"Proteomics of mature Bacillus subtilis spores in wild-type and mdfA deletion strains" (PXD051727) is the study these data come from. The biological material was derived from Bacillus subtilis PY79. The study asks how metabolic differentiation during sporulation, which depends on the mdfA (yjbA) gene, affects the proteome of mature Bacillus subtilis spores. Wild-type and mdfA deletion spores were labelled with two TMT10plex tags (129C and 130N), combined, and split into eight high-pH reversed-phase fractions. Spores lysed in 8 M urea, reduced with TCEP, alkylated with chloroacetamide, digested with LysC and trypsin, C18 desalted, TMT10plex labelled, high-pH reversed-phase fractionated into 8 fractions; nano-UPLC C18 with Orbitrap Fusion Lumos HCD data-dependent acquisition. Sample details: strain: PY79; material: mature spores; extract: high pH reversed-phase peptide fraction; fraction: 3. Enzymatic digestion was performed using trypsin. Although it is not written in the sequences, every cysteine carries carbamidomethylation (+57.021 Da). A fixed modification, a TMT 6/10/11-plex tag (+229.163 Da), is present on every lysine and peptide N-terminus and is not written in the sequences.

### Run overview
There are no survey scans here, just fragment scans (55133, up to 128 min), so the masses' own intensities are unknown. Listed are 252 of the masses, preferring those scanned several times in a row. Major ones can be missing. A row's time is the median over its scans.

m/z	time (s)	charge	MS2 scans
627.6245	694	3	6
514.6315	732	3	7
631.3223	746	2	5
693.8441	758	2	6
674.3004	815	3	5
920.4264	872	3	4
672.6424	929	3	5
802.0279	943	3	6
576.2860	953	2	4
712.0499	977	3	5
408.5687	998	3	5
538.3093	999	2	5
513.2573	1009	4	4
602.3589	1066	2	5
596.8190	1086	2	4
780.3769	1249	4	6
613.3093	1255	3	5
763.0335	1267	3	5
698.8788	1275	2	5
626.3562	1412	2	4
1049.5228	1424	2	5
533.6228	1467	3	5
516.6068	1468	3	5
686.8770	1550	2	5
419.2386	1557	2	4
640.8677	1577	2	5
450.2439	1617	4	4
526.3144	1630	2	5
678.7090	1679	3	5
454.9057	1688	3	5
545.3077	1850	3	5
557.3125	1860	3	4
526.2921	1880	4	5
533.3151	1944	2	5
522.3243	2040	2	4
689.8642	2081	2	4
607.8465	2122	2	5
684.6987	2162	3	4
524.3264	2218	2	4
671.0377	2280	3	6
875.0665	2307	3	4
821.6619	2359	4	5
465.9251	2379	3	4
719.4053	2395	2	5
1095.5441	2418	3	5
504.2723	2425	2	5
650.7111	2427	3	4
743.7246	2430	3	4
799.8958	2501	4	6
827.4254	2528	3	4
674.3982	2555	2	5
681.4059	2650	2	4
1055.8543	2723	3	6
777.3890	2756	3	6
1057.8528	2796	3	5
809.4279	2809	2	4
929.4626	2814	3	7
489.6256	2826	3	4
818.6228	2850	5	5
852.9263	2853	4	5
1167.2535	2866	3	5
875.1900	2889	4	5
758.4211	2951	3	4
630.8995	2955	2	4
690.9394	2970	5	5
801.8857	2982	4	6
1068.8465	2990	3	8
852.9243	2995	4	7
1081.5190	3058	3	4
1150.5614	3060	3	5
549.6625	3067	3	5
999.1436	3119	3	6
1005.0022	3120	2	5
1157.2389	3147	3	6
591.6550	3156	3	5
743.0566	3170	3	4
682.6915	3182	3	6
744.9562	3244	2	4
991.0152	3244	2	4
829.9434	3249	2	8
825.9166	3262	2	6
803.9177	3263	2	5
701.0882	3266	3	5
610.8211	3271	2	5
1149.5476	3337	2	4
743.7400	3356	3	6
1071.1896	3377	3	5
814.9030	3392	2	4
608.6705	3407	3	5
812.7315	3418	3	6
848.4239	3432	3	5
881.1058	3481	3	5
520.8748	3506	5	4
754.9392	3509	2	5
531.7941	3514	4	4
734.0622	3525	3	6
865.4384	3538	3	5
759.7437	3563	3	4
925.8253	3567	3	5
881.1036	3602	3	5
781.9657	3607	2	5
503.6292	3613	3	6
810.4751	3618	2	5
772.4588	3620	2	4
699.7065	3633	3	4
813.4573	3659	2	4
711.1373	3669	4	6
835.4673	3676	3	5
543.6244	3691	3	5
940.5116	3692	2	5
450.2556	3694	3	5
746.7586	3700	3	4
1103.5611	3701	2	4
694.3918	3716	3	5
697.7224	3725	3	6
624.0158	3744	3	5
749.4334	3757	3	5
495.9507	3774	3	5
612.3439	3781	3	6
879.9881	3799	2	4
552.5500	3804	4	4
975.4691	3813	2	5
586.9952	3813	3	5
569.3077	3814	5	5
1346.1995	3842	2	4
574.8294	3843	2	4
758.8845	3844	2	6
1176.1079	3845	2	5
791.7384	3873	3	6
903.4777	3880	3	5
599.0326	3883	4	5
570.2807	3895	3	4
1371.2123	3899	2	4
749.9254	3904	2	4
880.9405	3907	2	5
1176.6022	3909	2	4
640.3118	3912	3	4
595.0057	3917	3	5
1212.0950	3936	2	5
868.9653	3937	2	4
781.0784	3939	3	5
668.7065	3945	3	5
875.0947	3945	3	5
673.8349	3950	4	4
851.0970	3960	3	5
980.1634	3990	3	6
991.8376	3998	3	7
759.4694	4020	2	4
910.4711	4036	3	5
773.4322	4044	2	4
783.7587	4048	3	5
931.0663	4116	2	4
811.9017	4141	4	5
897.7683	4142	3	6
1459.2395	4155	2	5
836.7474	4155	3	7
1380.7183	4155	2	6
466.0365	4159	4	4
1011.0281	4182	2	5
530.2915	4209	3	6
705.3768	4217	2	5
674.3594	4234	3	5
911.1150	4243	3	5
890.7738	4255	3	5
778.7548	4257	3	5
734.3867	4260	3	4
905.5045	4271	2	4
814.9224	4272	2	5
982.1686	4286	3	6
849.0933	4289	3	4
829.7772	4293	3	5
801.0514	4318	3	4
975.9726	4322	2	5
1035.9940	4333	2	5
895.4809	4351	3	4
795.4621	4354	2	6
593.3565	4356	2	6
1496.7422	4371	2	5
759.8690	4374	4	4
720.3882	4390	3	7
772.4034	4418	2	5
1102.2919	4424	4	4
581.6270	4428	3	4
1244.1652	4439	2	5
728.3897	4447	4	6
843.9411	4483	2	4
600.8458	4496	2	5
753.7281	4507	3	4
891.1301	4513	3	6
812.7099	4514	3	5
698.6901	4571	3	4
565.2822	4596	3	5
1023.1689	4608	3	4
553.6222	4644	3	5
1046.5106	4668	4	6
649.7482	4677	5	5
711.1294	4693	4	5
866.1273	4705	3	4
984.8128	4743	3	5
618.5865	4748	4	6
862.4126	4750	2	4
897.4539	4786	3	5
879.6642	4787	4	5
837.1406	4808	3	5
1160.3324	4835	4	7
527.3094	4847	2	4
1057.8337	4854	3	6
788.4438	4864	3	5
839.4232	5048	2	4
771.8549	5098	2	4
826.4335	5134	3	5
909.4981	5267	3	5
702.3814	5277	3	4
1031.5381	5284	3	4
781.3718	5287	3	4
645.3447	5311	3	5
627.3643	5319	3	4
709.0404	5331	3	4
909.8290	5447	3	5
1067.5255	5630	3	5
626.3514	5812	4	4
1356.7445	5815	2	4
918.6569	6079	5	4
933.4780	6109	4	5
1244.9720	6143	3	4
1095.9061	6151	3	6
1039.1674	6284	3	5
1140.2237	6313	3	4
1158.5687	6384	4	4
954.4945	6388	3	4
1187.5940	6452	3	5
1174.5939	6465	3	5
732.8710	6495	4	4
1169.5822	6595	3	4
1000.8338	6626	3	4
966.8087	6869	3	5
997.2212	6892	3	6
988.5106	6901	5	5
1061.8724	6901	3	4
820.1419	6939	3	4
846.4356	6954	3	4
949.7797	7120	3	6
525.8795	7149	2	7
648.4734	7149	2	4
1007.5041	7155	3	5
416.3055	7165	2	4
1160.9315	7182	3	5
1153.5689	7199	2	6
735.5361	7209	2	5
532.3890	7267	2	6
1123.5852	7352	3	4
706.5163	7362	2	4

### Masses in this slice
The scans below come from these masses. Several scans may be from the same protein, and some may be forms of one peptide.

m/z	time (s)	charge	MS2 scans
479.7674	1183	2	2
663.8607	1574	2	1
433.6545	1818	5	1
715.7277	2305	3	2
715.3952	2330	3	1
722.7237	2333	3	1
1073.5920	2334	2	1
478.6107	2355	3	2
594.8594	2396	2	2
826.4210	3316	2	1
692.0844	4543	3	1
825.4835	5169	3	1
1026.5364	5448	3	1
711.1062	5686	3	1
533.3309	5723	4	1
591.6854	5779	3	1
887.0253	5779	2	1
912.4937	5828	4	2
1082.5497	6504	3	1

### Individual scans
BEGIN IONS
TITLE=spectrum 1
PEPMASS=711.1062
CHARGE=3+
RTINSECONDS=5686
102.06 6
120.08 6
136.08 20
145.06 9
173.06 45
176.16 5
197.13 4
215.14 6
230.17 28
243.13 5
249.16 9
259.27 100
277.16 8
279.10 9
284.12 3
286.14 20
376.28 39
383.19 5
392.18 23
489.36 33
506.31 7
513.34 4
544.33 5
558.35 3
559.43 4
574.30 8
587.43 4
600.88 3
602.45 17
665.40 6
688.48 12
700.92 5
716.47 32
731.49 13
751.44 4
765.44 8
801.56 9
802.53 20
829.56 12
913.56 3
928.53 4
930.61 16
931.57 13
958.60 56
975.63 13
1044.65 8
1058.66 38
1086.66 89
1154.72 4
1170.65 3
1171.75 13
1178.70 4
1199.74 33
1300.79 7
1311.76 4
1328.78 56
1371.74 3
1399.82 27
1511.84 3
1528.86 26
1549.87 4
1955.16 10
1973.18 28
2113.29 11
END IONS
Best hit: KEIEQLEAEILK with an M+1 precursor
Reliability: confident, 99%
From: Uncharacterized protein YckD (yckD, P42402)
Fragment ions: 102.06 -> E immonium, 215.14 -> int EI-CO, 230.17 -> whole tag, 243.13 -> int EI, 376.28 -> y1, 489.36 -> y2, 559.43 -> a1, 587.43 -> b1, 602.45 -> y3, 688.48 -> a2, 716.47 -> b2, 731.49 -> y4, 801.56 -> a3, 802.53 -> y5, 829.56 -> b3, 913.56 -> y6-H2O, 930.61 -> a4, 931.57 -> y6, 958.60 -> b4, 1044.65 -> y7, 1058.66 -> a5, 1086.66 -> b5, 1171.75 -> a6, 1199.74 -> b6, 1300.79 -> a7, 1311.76 -> b7-NH3, 1328.78 -> b7, 1399.82 -> b8, 1511.84 -> b9-NH3, 1528.86 -> b9

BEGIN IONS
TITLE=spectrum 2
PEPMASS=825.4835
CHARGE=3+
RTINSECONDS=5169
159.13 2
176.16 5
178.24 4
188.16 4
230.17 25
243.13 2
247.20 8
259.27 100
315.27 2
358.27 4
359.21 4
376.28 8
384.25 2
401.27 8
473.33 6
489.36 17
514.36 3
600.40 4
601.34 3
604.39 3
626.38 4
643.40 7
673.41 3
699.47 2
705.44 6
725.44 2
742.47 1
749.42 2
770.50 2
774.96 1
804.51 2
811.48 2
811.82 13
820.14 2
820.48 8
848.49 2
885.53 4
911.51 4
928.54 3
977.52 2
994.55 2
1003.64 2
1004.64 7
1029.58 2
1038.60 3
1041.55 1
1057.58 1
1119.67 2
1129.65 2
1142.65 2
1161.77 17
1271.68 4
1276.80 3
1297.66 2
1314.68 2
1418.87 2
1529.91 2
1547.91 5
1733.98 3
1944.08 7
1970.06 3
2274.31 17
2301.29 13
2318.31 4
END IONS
Best hit: no reliable match

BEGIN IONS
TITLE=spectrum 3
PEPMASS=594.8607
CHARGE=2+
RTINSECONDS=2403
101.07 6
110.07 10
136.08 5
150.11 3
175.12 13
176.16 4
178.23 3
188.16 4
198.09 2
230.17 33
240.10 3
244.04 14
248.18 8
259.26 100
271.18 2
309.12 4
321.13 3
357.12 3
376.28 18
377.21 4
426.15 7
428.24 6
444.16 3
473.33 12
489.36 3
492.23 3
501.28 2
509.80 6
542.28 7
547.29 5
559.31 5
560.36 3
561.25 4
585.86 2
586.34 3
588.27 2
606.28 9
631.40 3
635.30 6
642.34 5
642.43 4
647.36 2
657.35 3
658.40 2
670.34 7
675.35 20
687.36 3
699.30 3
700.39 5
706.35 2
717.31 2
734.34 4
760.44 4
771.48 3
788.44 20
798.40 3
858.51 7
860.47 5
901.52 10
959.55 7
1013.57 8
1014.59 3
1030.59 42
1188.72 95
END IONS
Best hit: TSEQIIIR
Reliability: confident, 99%
From: Uncharacterized protein YclG (yclG, P94409)
Fragment ions: 101.07 -> Q immonium, 175.12 -> y1, 230.17 -> whole tag, 271.18 -> y2-NH3, 547.29 -> b3, 585.86 -> parent-H2O^2+, 642.43 -> y5, 647.36 -> a4, 657.35 -> b4-H2O, 675.35 -> b4, 760.44 -> a5, 771.48 -> y6, 788.44 -> b5, 858.51 -> y7, 901.52 -> b6, 1188.72 -> parent

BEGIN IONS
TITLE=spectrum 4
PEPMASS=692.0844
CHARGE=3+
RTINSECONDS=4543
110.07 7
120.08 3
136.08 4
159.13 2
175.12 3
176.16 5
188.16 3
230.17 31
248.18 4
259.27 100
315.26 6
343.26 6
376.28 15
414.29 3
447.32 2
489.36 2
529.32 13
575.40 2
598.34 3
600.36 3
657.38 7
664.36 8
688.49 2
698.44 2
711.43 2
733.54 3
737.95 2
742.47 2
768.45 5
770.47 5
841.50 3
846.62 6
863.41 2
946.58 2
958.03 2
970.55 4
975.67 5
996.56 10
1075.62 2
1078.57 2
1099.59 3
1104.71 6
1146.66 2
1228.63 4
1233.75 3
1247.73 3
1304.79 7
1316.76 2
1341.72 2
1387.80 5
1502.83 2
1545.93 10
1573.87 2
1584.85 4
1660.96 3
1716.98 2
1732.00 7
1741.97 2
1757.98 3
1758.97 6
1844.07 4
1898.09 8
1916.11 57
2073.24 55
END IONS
Best hit: LADAGLAEEELKK
Reliability: confident, 99%
From: ComE operon protein 2 (comEB, P32393)
Fragment ions: 230.17 -> whole tag, 315.26 -> a1, 343.26 -> b1, 376.28 -> y1, 414.29 -> b2, 529.32 -> b3, 600.36 -> b4, 657.38 -> b5, 733.54 -> y2, 737.95 -> y9^2+, 742.47 -> a6, 770.47 -> b6, 841.50 -> b7, 846.62 -> y3, 970.55 -> b8, 975.67 -> y4, 1099.59 -> b9, 1104.71 -> y5, 1228.63 -> b10, 1233.75 -> y6, 1304.79 -> y7, 1341.72 -> b11, 1545.93 -> y10, 1660.96 -> y11, 1732.00 -> y12

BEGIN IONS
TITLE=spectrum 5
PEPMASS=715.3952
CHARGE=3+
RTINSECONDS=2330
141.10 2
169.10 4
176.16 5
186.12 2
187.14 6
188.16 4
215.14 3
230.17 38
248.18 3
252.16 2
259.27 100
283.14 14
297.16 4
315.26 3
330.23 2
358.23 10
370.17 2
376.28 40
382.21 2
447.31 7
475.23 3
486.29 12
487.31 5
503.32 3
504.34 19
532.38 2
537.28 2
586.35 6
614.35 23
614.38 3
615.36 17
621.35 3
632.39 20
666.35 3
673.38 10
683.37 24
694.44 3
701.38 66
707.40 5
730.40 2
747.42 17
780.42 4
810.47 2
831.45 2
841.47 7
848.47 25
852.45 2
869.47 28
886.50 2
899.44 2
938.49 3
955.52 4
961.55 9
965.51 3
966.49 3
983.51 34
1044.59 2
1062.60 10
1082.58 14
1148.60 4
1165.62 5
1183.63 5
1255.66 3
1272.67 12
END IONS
Best hit: QQQSPANVTLTDQQK
Reliability: confident, 99%
From: Uncharacterized protein YckD (yckD, P42402)
Fragment ions: 141.10 -> int PA-CO, 169.10 -> int PA, 187.14 -> int TL-CO, 215.14 -> int TL, 230.17 -> whole tag, 283.14 -> int PAN, 330.23 -> a1, 358.23 -> b1, 370.17 -> int SPAN, 376.28 -> y1, 382.21 -> int PANV, 486.29 -> b2, 487.31 -> y2-NH3, 504.34 -> y2, 586.35 -> a3, 614.35 -> b3, 614.38 -> y3-H2O, 615.36 -> y3-NH3, 632.39 -> y3, 673.38 -> a4, 683.37 -> b4-H2O, 701.38 -> b4, 730.40 -> y4-NH3, 747.42 -> y4, 780.42 -> b5-H2O, 831.45 -> y5-NH3, 841.47 -> a6, 848.47 -> y5, 852.45 -> b6-NH3, 869.47 -> b6, 955.52 -> a7, 961.55 -> y6, 965.51 -> b7-H2O, 966.49 -> b7-NH3, 983.51 -> b7, 1044.59 -> y7-H2O, 1062.60 -> y7, 1082.58 -> b8, 1165.62 -> b9-H2O, 1183.63 -> b9

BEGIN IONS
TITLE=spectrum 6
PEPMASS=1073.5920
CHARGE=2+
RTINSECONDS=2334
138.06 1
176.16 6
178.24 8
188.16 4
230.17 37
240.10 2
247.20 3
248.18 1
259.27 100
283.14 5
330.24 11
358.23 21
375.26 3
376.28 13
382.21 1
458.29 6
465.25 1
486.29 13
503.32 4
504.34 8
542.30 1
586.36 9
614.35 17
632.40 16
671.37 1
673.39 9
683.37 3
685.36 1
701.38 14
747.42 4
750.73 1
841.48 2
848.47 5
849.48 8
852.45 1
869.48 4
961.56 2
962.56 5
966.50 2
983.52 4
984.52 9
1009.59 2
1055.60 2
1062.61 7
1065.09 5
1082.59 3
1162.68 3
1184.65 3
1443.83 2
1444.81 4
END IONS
Best hit: QQQSPANVTLTDQQK with an M+2 precursor
Reliability: confident, 99%
From: Uncharacterized protein YckD (yckD, P42402)
Fragment ions: 230.17 -> whole tag, 283.14 -> int PAN, 330.24 -> a1, 358.23 -> b1, 376.28 -> y1, 382.21 -> int PANV, 458.29 -> a2, 486.29 -> b2, 504.34 -> y2, 586.36 -> a3, 614.35 -> b3, 632.40 -> y3, 673.39 -> a4, 683.37 -> b4-H2O, 701.38 -> b4, 747.42 -> y4, 841.48 -> a6, 848.47 -> y5, 849.48 -> y5 iso1, 852.45 -> b6-NH3, 869.48 -> b6, 961.56 -> y6, 962.56 -> y6 iso1, 966.50 -> b7-NH3, 983.52 -> b7, 984.52 -> b7 iso1, 1062.61 -> y7, 1082.59 -> b8

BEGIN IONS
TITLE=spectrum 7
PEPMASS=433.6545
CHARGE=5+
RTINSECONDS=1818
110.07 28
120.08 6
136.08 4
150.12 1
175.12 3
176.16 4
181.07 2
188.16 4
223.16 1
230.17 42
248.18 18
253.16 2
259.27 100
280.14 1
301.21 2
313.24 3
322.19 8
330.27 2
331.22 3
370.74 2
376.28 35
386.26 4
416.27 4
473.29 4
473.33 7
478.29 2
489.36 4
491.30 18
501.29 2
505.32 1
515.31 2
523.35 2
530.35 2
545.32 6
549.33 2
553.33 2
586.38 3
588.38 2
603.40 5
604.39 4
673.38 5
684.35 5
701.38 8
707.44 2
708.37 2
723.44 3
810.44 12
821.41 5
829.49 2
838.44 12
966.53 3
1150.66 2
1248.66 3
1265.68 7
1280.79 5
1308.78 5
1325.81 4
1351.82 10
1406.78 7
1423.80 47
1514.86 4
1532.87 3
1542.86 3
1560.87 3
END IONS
Best hit: ERGEHIKN(deam)HLDK
Reliability: confident, 98%
From: Uncharacterized protein YckD (yckD, P42402)
Fragment ions: 110.07 -> H immonium, 230.17 -> whole tag, 331.22 -> a1, 376.28 -> y1, 473.29 -> y2-H2O, 491.30 -> y2, 515.31 -> b2, 586.38 -> y3-H2O, 604.39 -> y3, 673.38 -> a4, 684.35 -> b4-NH3, 701.38 -> b4, 723.44 -> y4-H2O, 810.44 -> a5, 821.41 -> b5-NH3, 838.44 -> b5, 1280.79 -> a7, 1308.78 -> b7, 1406.78 -> b8-NH3, 1423.80 -> b8, 1532.87 -> a9, 1542.86 -> b9-H2O, 1560.87 -> b9

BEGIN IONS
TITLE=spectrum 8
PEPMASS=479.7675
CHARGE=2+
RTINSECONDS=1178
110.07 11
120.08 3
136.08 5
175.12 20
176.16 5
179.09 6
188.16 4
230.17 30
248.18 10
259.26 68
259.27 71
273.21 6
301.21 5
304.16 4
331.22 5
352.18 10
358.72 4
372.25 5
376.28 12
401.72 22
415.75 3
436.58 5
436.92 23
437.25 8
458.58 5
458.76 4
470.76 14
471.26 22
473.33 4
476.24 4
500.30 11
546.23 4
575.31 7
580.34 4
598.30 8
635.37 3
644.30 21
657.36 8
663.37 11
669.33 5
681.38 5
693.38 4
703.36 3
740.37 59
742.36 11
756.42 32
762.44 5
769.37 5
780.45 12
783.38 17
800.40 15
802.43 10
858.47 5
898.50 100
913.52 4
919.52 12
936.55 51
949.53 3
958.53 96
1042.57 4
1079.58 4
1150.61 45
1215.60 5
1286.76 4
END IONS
Best hit: unknown

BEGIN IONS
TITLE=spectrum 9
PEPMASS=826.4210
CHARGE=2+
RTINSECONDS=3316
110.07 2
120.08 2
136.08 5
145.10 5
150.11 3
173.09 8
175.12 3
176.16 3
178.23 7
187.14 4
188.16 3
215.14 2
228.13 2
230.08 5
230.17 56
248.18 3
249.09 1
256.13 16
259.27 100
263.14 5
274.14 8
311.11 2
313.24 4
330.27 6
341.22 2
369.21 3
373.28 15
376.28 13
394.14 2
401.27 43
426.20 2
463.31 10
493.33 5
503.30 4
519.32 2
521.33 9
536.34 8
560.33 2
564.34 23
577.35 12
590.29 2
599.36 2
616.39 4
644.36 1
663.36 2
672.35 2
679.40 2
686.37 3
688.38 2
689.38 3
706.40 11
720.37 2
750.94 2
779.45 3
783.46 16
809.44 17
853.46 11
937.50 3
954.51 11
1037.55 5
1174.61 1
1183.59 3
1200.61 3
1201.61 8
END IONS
Best hit: unidentified

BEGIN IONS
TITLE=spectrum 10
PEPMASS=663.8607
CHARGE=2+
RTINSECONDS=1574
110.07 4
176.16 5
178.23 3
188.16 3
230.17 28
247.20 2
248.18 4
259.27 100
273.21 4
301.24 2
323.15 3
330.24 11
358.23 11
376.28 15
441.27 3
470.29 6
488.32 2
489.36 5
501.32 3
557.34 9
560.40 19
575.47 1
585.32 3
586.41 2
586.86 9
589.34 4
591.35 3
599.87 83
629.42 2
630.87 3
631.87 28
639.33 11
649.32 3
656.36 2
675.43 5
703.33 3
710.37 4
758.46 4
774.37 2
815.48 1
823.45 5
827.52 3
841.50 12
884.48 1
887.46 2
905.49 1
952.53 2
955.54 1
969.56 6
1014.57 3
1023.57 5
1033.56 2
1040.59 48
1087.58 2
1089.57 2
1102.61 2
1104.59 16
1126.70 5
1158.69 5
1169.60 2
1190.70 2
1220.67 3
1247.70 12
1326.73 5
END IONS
Best hit: QM(ox)M(ox)DALK
Reliability: probable, 90%
From: Protein RibT (ribT, P17622)
Fragment ions: 230.17 -> whole tag, 330.24 -> a1, 358.23 -> b1, 376.28 -> y1, 441.27 -> b2-CH4SO, 489.36 -> y2, 560.40 -> y3, 631.87 -> parent-CH4SO^2+, 675.43 -> y4, 703.33 -> b4-CH4SO, 758.46 -> y5-CH4SO, 774.37 -> b5-CH4SO

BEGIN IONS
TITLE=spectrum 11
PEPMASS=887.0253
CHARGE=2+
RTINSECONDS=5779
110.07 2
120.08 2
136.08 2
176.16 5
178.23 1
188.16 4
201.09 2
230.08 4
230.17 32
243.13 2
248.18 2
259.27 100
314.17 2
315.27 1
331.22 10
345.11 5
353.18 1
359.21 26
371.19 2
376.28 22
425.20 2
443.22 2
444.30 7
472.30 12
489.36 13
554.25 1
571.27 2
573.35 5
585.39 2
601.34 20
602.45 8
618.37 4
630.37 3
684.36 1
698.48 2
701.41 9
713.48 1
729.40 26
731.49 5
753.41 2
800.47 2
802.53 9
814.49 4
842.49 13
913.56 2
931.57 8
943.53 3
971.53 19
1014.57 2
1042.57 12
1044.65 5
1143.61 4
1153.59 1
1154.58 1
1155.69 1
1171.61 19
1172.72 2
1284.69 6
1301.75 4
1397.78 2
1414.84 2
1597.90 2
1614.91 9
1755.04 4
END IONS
Best hit: EIEQLEAEILK
Reliability: confident, 99%
From: Uncharacterized protein YckD (yckD, P42402)
Fragment ions: 201.09 -> int EA, 230.17 -> whole tag, 243.13 -> int IE, 314.17 -> int LEA, 331.22 -> a1, 353.18 -> int IEQ-H2O, 359.21 -> b1, 371.19 -> int IEQ, 376.28 -> y1, 443.22 -> int LEAE, 444.30 -> a2, 472.30 -> b2, 489.36 -> y2, 573.35 -> a3, 601.34 -> b3, 602.45 -> y3, 701.41 -> a4, 713.48 -> y4-H2O, 729.40 -> b4, 731.49 -> y4, 802.53 -> y5, 814.49 -> a5, 842.49 -> b5, 913.56 -> y6-H2O, 931.57 -> y6, 943.53 -> a6, 971.53 -> b6, 1014.57 -> a7, 1042.57 -> b7, 1044.65 -> y7, 1143.61 -> a8, 1153.59 -> b8-H2O, 1154.58 -> b8-NH3, 1155.69 -> y8-NH3, 1171.61 -> b8, 1172.72 -> y8, 1284.69 -> b9, 1301.75 -> y9, 1397.78 -> b10, 1414.84 -> y10

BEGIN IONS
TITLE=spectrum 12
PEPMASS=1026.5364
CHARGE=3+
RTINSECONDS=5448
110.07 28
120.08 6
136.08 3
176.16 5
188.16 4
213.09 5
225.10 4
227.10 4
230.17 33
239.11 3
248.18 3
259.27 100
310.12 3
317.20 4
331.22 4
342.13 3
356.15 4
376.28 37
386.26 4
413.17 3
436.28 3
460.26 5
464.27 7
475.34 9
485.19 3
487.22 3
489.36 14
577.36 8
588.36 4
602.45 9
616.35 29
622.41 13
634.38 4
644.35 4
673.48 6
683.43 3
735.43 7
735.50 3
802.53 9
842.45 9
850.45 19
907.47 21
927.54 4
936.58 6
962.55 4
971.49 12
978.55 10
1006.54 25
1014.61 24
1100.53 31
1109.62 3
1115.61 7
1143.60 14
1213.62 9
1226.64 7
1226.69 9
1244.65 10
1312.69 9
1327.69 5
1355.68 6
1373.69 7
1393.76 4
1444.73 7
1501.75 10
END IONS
Best hit: SFLGTN(deam)GVHTEAGFTTPDPDEALLK with an M+1 precursor
Reliability: probable, 90%
From: Uncharacterized HTH-type transcriptional regulator FruR (fruR, O31713)
Fragment ions: 110.07 -> H immonium, 120.08 -> F immonium, 213.09 -> int PD, 230.17 -> whole tag, 239.11 -> int HT, 317.20 -> b1, 342.13 -> int PDE, 376.28 -> y1, 413.17 -> int PDEA, 436.28 -> a2, 464.27 -> b2, 489.36 -> y2, 577.36 -> b3, 602.45 -> y3, 634.38 -> b4, 673.48 -> y4, 735.43 -> b5, 802.53 -> y5, 850.45 -> b6, 907.47 -> b7, 978.55 -> a8, 1006.54 -> b8, 1014.61 -> y7, 1115.61 -> a9, 1143.60 -> b9, 1226.64 -> b10-H2O, 1226.69 -> y9, 1244.65 -> b10, 1355.68 -> b11-H2O, 1373.69 -> b11, 1444.73 -> b12, 1501.75 -> b13

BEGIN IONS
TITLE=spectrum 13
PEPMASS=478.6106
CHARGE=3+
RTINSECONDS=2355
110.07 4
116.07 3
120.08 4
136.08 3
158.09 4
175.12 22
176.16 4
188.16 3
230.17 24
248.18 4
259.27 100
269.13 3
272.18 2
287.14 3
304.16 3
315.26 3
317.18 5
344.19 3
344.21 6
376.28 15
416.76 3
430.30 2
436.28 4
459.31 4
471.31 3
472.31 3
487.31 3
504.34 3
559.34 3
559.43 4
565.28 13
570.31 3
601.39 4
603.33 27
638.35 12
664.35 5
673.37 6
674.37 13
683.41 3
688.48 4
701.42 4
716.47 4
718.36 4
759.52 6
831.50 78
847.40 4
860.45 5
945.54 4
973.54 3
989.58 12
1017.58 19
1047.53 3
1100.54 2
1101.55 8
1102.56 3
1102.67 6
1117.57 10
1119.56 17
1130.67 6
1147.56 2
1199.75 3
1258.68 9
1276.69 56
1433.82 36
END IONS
Best hit: KEDWIER
Reliability: confident, 99%
From: tRNA hydroxylation protein P2 (trhP2, O32035)
Fragment ions: 158.09 -> y1-NH3, 175.12 -> y1, 230.17 -> whole tag, 287.14 -> y2-NH3, 304.16 -> y2, 559.43 -> a1, 603.33 -> y4, 688.48 -> a2, 716.47 -> b2, 718.36 -> y5, 831.50 -> b3, 847.40 -> y6, 989.58 -> a4, 1017.58 -> b4, 1102.67 -> a5, 1130.67 -> b5, 1433.82 -> parent

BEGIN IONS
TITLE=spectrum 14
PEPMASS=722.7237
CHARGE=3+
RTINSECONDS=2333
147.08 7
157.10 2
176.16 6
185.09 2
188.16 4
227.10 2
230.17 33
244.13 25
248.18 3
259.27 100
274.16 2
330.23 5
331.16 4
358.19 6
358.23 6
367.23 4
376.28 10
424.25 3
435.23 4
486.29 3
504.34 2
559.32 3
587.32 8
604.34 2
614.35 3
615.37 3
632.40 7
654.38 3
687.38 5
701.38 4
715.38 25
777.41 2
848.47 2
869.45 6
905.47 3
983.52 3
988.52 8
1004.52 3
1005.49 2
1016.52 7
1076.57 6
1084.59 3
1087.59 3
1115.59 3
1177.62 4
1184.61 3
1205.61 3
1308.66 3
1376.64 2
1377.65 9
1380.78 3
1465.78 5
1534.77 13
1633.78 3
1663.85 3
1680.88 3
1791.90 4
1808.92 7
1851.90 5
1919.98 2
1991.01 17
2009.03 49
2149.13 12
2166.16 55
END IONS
Best hit: unknown

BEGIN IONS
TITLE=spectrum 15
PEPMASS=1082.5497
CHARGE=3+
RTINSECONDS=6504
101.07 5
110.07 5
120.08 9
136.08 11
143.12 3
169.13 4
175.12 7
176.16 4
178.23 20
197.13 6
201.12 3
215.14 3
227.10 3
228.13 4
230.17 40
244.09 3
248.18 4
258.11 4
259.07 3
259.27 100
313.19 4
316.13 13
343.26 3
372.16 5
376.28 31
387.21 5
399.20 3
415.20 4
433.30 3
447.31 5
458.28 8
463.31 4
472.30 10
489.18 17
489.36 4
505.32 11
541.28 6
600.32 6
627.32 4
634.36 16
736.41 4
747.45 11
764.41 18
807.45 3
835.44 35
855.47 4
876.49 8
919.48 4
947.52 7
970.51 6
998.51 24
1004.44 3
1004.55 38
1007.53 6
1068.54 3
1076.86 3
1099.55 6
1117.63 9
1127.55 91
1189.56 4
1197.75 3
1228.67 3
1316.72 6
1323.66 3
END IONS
Best hit: LEYEAYEPM(ox)AVQM(ox)LAQIGAEIEEK
Reliability: confident, 99%
From: Molybdopterin synthase catalytic subunit (moaE, O31705)
Fragment ions: 101.07 -> Q immonium, 136.08 -> Y immonium, 227.10 -> int EP, 228.13 -> int VQ, 230.17 -> whole tag, 258.11 -> int GAE, 313.19 -> int LAQ, 316.13 -> int PM(ox)A, 343.26 -> b1, 376.28 -> y1, 415.20 -> int PM(ox)AV, 472.30 -> b2, 505.32 -> y2, 634.36 -> y3, 736.41 -> a4, 747.45 -> y4, 764.41 -> b4, 807.45 -> a5, 835.44 -> b5, 876.49 -> y5, 947.52 -> y6, 970.51 -> a6, 998.51 -> b6, 1004.55 -> y7, 1099.55 -> a7, 1117.63 -> y8, 1127.55 -> b7, 1228.67 -> y9-NH3, 1316.72 -> y10

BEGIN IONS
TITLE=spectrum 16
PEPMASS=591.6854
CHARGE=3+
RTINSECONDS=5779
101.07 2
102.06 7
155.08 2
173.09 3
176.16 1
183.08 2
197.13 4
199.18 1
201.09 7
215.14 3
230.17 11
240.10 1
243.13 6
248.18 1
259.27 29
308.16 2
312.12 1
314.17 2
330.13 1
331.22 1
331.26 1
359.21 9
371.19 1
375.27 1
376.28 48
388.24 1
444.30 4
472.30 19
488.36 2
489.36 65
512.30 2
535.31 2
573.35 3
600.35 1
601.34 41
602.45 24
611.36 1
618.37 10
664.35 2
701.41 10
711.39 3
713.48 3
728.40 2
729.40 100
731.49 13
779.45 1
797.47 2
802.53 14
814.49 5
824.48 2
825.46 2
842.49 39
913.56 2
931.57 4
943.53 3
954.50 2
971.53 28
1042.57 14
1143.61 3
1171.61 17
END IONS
The same neutral mass as scan 11, in a different charge state and at about the same time. Recurring here: that scan's b7, b8, y1, y2, y3, y4, y5 and y6.
Best hit: EIEQLEAEILK
Reliability: confident, 99%
From: Uncharacterized protein YckD (yckD, P42402)
Fragment ions: 101.07 -> Q immonium, 102.06 -> E immonium, 173.09 -> int EA-CO, 183.08 -> int EA-H2O, 201.09 -> int EA, 215.14 -> int IE-CO, 230.17 -> whole tag, 243.13 -> int IE, 312.12 -> int EAE-H2O, 314.17 -> int LEA, 330.13 -> int EAE, 331.22 -> a1, 359.21 -> b1, 371.19 -> int IEQ, 376.28 -> y1, 444.30 -> a2, 472.30 -> b2, 489.36 -> y2, 573.35 -> a3, 601.34 -> b3, 602.45 -> y3, 701.41 -> a4, 711.39 -> b4-H2O, 713.48 -> y4-H2O, 729.40 -> b4, 731.49 -> y4, 802.53 -> y5, 814.49 -> a5, 824.48 -> b5-H2O, 825.46 -> b5-NH3, 842.49 -> b5, 913.56 -> y6-H2O, 931.57 -> y6, 943.53 -> a6, 954.50 -> b6-NH3, 971.53 -> b6, 1042.57 -> b7, 1143.61 -> a8, 1171.61 -> b8

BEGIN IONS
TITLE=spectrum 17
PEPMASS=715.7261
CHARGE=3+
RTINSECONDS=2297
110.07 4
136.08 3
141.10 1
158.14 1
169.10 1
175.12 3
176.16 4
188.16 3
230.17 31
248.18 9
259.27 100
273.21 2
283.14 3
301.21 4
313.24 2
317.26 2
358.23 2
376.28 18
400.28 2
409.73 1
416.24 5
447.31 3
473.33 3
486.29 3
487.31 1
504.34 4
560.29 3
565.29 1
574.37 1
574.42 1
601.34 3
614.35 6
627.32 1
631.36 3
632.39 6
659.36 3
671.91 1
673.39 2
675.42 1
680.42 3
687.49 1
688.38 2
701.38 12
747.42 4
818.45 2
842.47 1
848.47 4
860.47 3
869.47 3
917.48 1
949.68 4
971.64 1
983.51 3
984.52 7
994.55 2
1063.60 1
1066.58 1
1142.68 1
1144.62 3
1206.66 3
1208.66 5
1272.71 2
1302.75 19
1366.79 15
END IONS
Best hit: QQQSPANVTLTDQQK with an M+1 precursor
Reliability: probable, 95%
From: Uncharacterized protein YckD (yckD, P42402)
Fragment ions: 230.17 -> whole tag, 358.23 -> b1, 376.28 -> y1, 486.29 -> b2, 487.31 -> y2-NH3, 504.34 -> y2, 614.35 -> b3, 632.39 -> y3, 673.39 -> a4, 701.38 -> b4, 747.42 -> y4, 848.47 -> y5, 869.47 -> b6, 983.51 -> b7, 984.52 -> b7 iso1

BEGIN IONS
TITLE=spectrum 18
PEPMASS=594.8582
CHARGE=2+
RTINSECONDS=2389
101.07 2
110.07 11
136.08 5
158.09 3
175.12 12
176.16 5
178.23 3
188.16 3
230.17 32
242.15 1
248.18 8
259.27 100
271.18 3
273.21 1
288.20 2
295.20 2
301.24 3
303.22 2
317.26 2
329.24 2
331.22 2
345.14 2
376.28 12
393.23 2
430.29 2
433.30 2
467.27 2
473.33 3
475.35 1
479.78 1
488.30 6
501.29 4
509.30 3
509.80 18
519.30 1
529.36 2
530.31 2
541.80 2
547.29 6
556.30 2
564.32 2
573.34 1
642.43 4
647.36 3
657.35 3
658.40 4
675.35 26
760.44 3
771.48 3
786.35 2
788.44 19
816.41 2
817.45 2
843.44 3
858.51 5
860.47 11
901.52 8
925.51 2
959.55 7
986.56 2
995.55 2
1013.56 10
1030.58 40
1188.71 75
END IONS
The same precursor as scan 3 and at about the same time. Shared peaks include that scan's b3, b4, b5, b6, y1, y5, y6 and y7.
Best hit: TSEQIIIR
Reliability: probable, 90%
From: Uncharacterized protein YclG (yclG, P94409)
Fragment ions: 101.07 -> Q immonium, 158.09 -> y1-NH3, 175.12 -> y1, 230.17 -> whole tag, 271.18 -> y2-NH3, 288.20 -> y2, 303.22 -> a1, 331.22 -> b1, 519.30 -> a3, 547.29 -> b3, 642.43 -> y5, 647.36 -> a4, 657.35 -> b4-H2O, 675.35 -> b4, 760.44 -> a5, 771.48 -> y6, 788.44 -> b5, 858.51 -> y7, 901.52 -> b6, 1188.71 -> parent

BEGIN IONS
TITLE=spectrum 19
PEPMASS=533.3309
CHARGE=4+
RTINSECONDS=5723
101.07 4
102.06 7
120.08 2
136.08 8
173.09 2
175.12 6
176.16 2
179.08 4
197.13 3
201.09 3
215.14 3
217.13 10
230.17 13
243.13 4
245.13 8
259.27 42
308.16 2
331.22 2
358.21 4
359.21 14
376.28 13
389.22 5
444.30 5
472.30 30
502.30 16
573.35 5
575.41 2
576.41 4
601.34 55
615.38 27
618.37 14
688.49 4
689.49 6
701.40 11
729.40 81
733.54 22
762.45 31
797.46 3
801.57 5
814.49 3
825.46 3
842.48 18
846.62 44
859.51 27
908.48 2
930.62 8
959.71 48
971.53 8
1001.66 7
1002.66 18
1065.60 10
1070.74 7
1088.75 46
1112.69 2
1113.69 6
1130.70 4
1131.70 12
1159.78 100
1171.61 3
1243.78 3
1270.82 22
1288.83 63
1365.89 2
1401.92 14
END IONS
Compared with scan 11, the neutral mass is about 357.26 Da heavier. The peaks in common include that scan's b1, b2, b3, b4, b5, b6, b8 and y1. Shifted by that mass: scan 11's y2 to 846.62 (y3 here), y3 to 959.71 (y4 here), y4 to 1088.75 (y5 here), y5 to 1159.78 (y6 here), y6 to 1288.83 (y7 here).
Best hit: EIEQLEAEILKK
Reliability: confident, 99%
From: Uncharacterized protein YckD (yckD, P42402)
Fragment ions: 101.07 -> Q immonium, 102.06 -> E immonium, 173.09 -> int EA-CO, 201.09 -> int EA, 215.14 -> int IE-CO, 230.17 -> whole tag, 243.13 -> int IE, 331.22 -> a1, 359.21 -> b1, 376.28 -> y1, 444.30 -> a2, 472.30 -> b2, 573.35 -> a3, 601.34 -> b3, 701.40 -> a4, 729.40 -> b4, 733.54 -> y2, 814.49 -> a5, 825.46 -> b5-NH3, 842.48 -> b5, 846.62 -> y3, 959.71 -> y4, 971.53 -> b6, 1070.74 -> y5-H2O, 1088.75 -> y5, 1159.78 -> y6, 1171.61 -> b8, 1270.82 -> y7-H2O, 1288.83 -> y7, 1401.92 -> y8

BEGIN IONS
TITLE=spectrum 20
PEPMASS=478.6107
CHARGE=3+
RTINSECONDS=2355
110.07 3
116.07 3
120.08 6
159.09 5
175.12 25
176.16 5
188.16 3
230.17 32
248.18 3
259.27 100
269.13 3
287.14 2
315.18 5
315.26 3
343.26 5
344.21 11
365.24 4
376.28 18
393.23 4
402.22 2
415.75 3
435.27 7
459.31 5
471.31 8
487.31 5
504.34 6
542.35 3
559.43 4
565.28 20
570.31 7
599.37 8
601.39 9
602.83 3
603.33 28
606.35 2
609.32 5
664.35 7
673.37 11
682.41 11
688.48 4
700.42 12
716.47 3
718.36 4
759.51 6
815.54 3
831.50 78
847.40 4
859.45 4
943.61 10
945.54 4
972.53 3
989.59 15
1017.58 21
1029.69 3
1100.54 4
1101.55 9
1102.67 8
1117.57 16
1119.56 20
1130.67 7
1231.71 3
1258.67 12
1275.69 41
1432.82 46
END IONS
The same precursor as scan 13 and at about the same time. The peaks in common include that scan's b2, b3, b4, b5, y1, y4, y5 and y6.
Best hit: KEDWIER
Reliability: confident, 99%
From: tRNA hydroxylation protein P2 (trhP2, O32035)
Fragment ions: 159.09 -> W immonium, 175.12 -> y1, 230.17 -> whole tag, 287.14 -> y2-NH3, 559.43 -> a1, 603.33 -> y4, 688.48 -> a2, 716.47 -> b2, 718.36 -> y5, 831.50 -> b3, 847.40 -> y6, 989.59 -> a4, 1017.58 -> b4, 1102.67 -> a5, 1130.67 -> b5

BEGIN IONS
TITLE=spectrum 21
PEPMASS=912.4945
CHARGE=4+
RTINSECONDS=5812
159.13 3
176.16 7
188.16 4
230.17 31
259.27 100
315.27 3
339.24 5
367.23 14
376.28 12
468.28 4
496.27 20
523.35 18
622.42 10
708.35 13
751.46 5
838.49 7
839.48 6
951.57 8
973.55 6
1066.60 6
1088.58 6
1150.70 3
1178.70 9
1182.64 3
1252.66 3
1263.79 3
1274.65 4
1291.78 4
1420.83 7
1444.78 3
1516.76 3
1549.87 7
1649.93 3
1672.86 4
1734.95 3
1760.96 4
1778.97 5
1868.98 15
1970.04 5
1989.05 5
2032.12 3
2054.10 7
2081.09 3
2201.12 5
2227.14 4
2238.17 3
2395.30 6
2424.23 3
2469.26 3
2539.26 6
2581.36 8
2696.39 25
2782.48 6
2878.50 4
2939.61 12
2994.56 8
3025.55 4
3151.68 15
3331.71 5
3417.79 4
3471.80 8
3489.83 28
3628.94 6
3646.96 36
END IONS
Best hit: HATPHIFRHTHISM(ox)LTEARVDITTIM(ox)K
Reliability: possible, 60%
From: Tyrosine-type recombinase/integrase (P5633_21860, A0AAX3RMY5), if the peptide is right
Fragment ions: 230.17 -> whole tag, 339.24 -> a1, 367.23 -> b1, 376.28 -> y1, 838.49 -> y5, 839.48 -> b12^2+, 951.57 -> y6, 1066.60 -> y7, 1970.04 -> y15, 2238.17 -> b17-NH3, 2581.36 -> b20, 2696.39 -> b21, 2994.56 -> b24-NH3, 3646.96 -> parent

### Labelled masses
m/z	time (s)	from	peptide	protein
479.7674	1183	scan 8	no label	-
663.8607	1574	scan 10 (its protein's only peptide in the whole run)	QM(ox)M(ox)DALK	ribT (rests on one peptide)
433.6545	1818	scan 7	ERGEHIKN(deam)HLDK	yckD
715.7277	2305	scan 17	QQQSPANVTLTDQQK with an M+1 precursor	yckD
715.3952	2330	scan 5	QQQSPANVTLTDQQK	yckD
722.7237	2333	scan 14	no label	-
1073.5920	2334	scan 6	QQQSPANVTLTDQQK with an M+2 precursor	yckD
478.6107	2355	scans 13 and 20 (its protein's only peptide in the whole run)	KEDWIER	trhP2 (rests on one peptide)
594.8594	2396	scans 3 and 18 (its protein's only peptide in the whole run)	TSEQIIIR	yclG (rests on one peptide)
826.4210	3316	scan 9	no label	-
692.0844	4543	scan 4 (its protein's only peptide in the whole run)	LADAGLAEEELKK	comEB (rests on one peptide)
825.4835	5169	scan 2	no label	-
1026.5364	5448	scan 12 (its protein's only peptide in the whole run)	SFLGTN(deam)GVHTEAGFTTPDPDEALLK with an M+1 precursor	fruR (rests on one peptide)
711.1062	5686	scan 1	KEIEQLEAEILK with an M+1 precursor	yckD
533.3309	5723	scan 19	EIEQLEAEILKK	yckD
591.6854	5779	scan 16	EIEQLEAEILK	yckD
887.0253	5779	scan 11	EIEQLEAEILK	yckD
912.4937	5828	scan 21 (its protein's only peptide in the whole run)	HATPHIFRHTHISM(ox)LTEARVDITTIM(ox)K (uncertain)	Tyrosine-type recombinase/integrase (A0AAX3RMY5), if the peptide is right (rests on one peptide)
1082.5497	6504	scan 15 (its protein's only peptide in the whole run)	LEYEAYEPM(ox)AVQM(ox)LAQIGAEIEEK	moaE (rests on one peptide)

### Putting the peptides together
- Scans 1, 5, 6, 7, 11, 16, 17 and 19: 5 peptides of Uncharacterized protein YckD (yckD, P42402). These scans cover residues 30-57 and 74-85 of its 110 residues.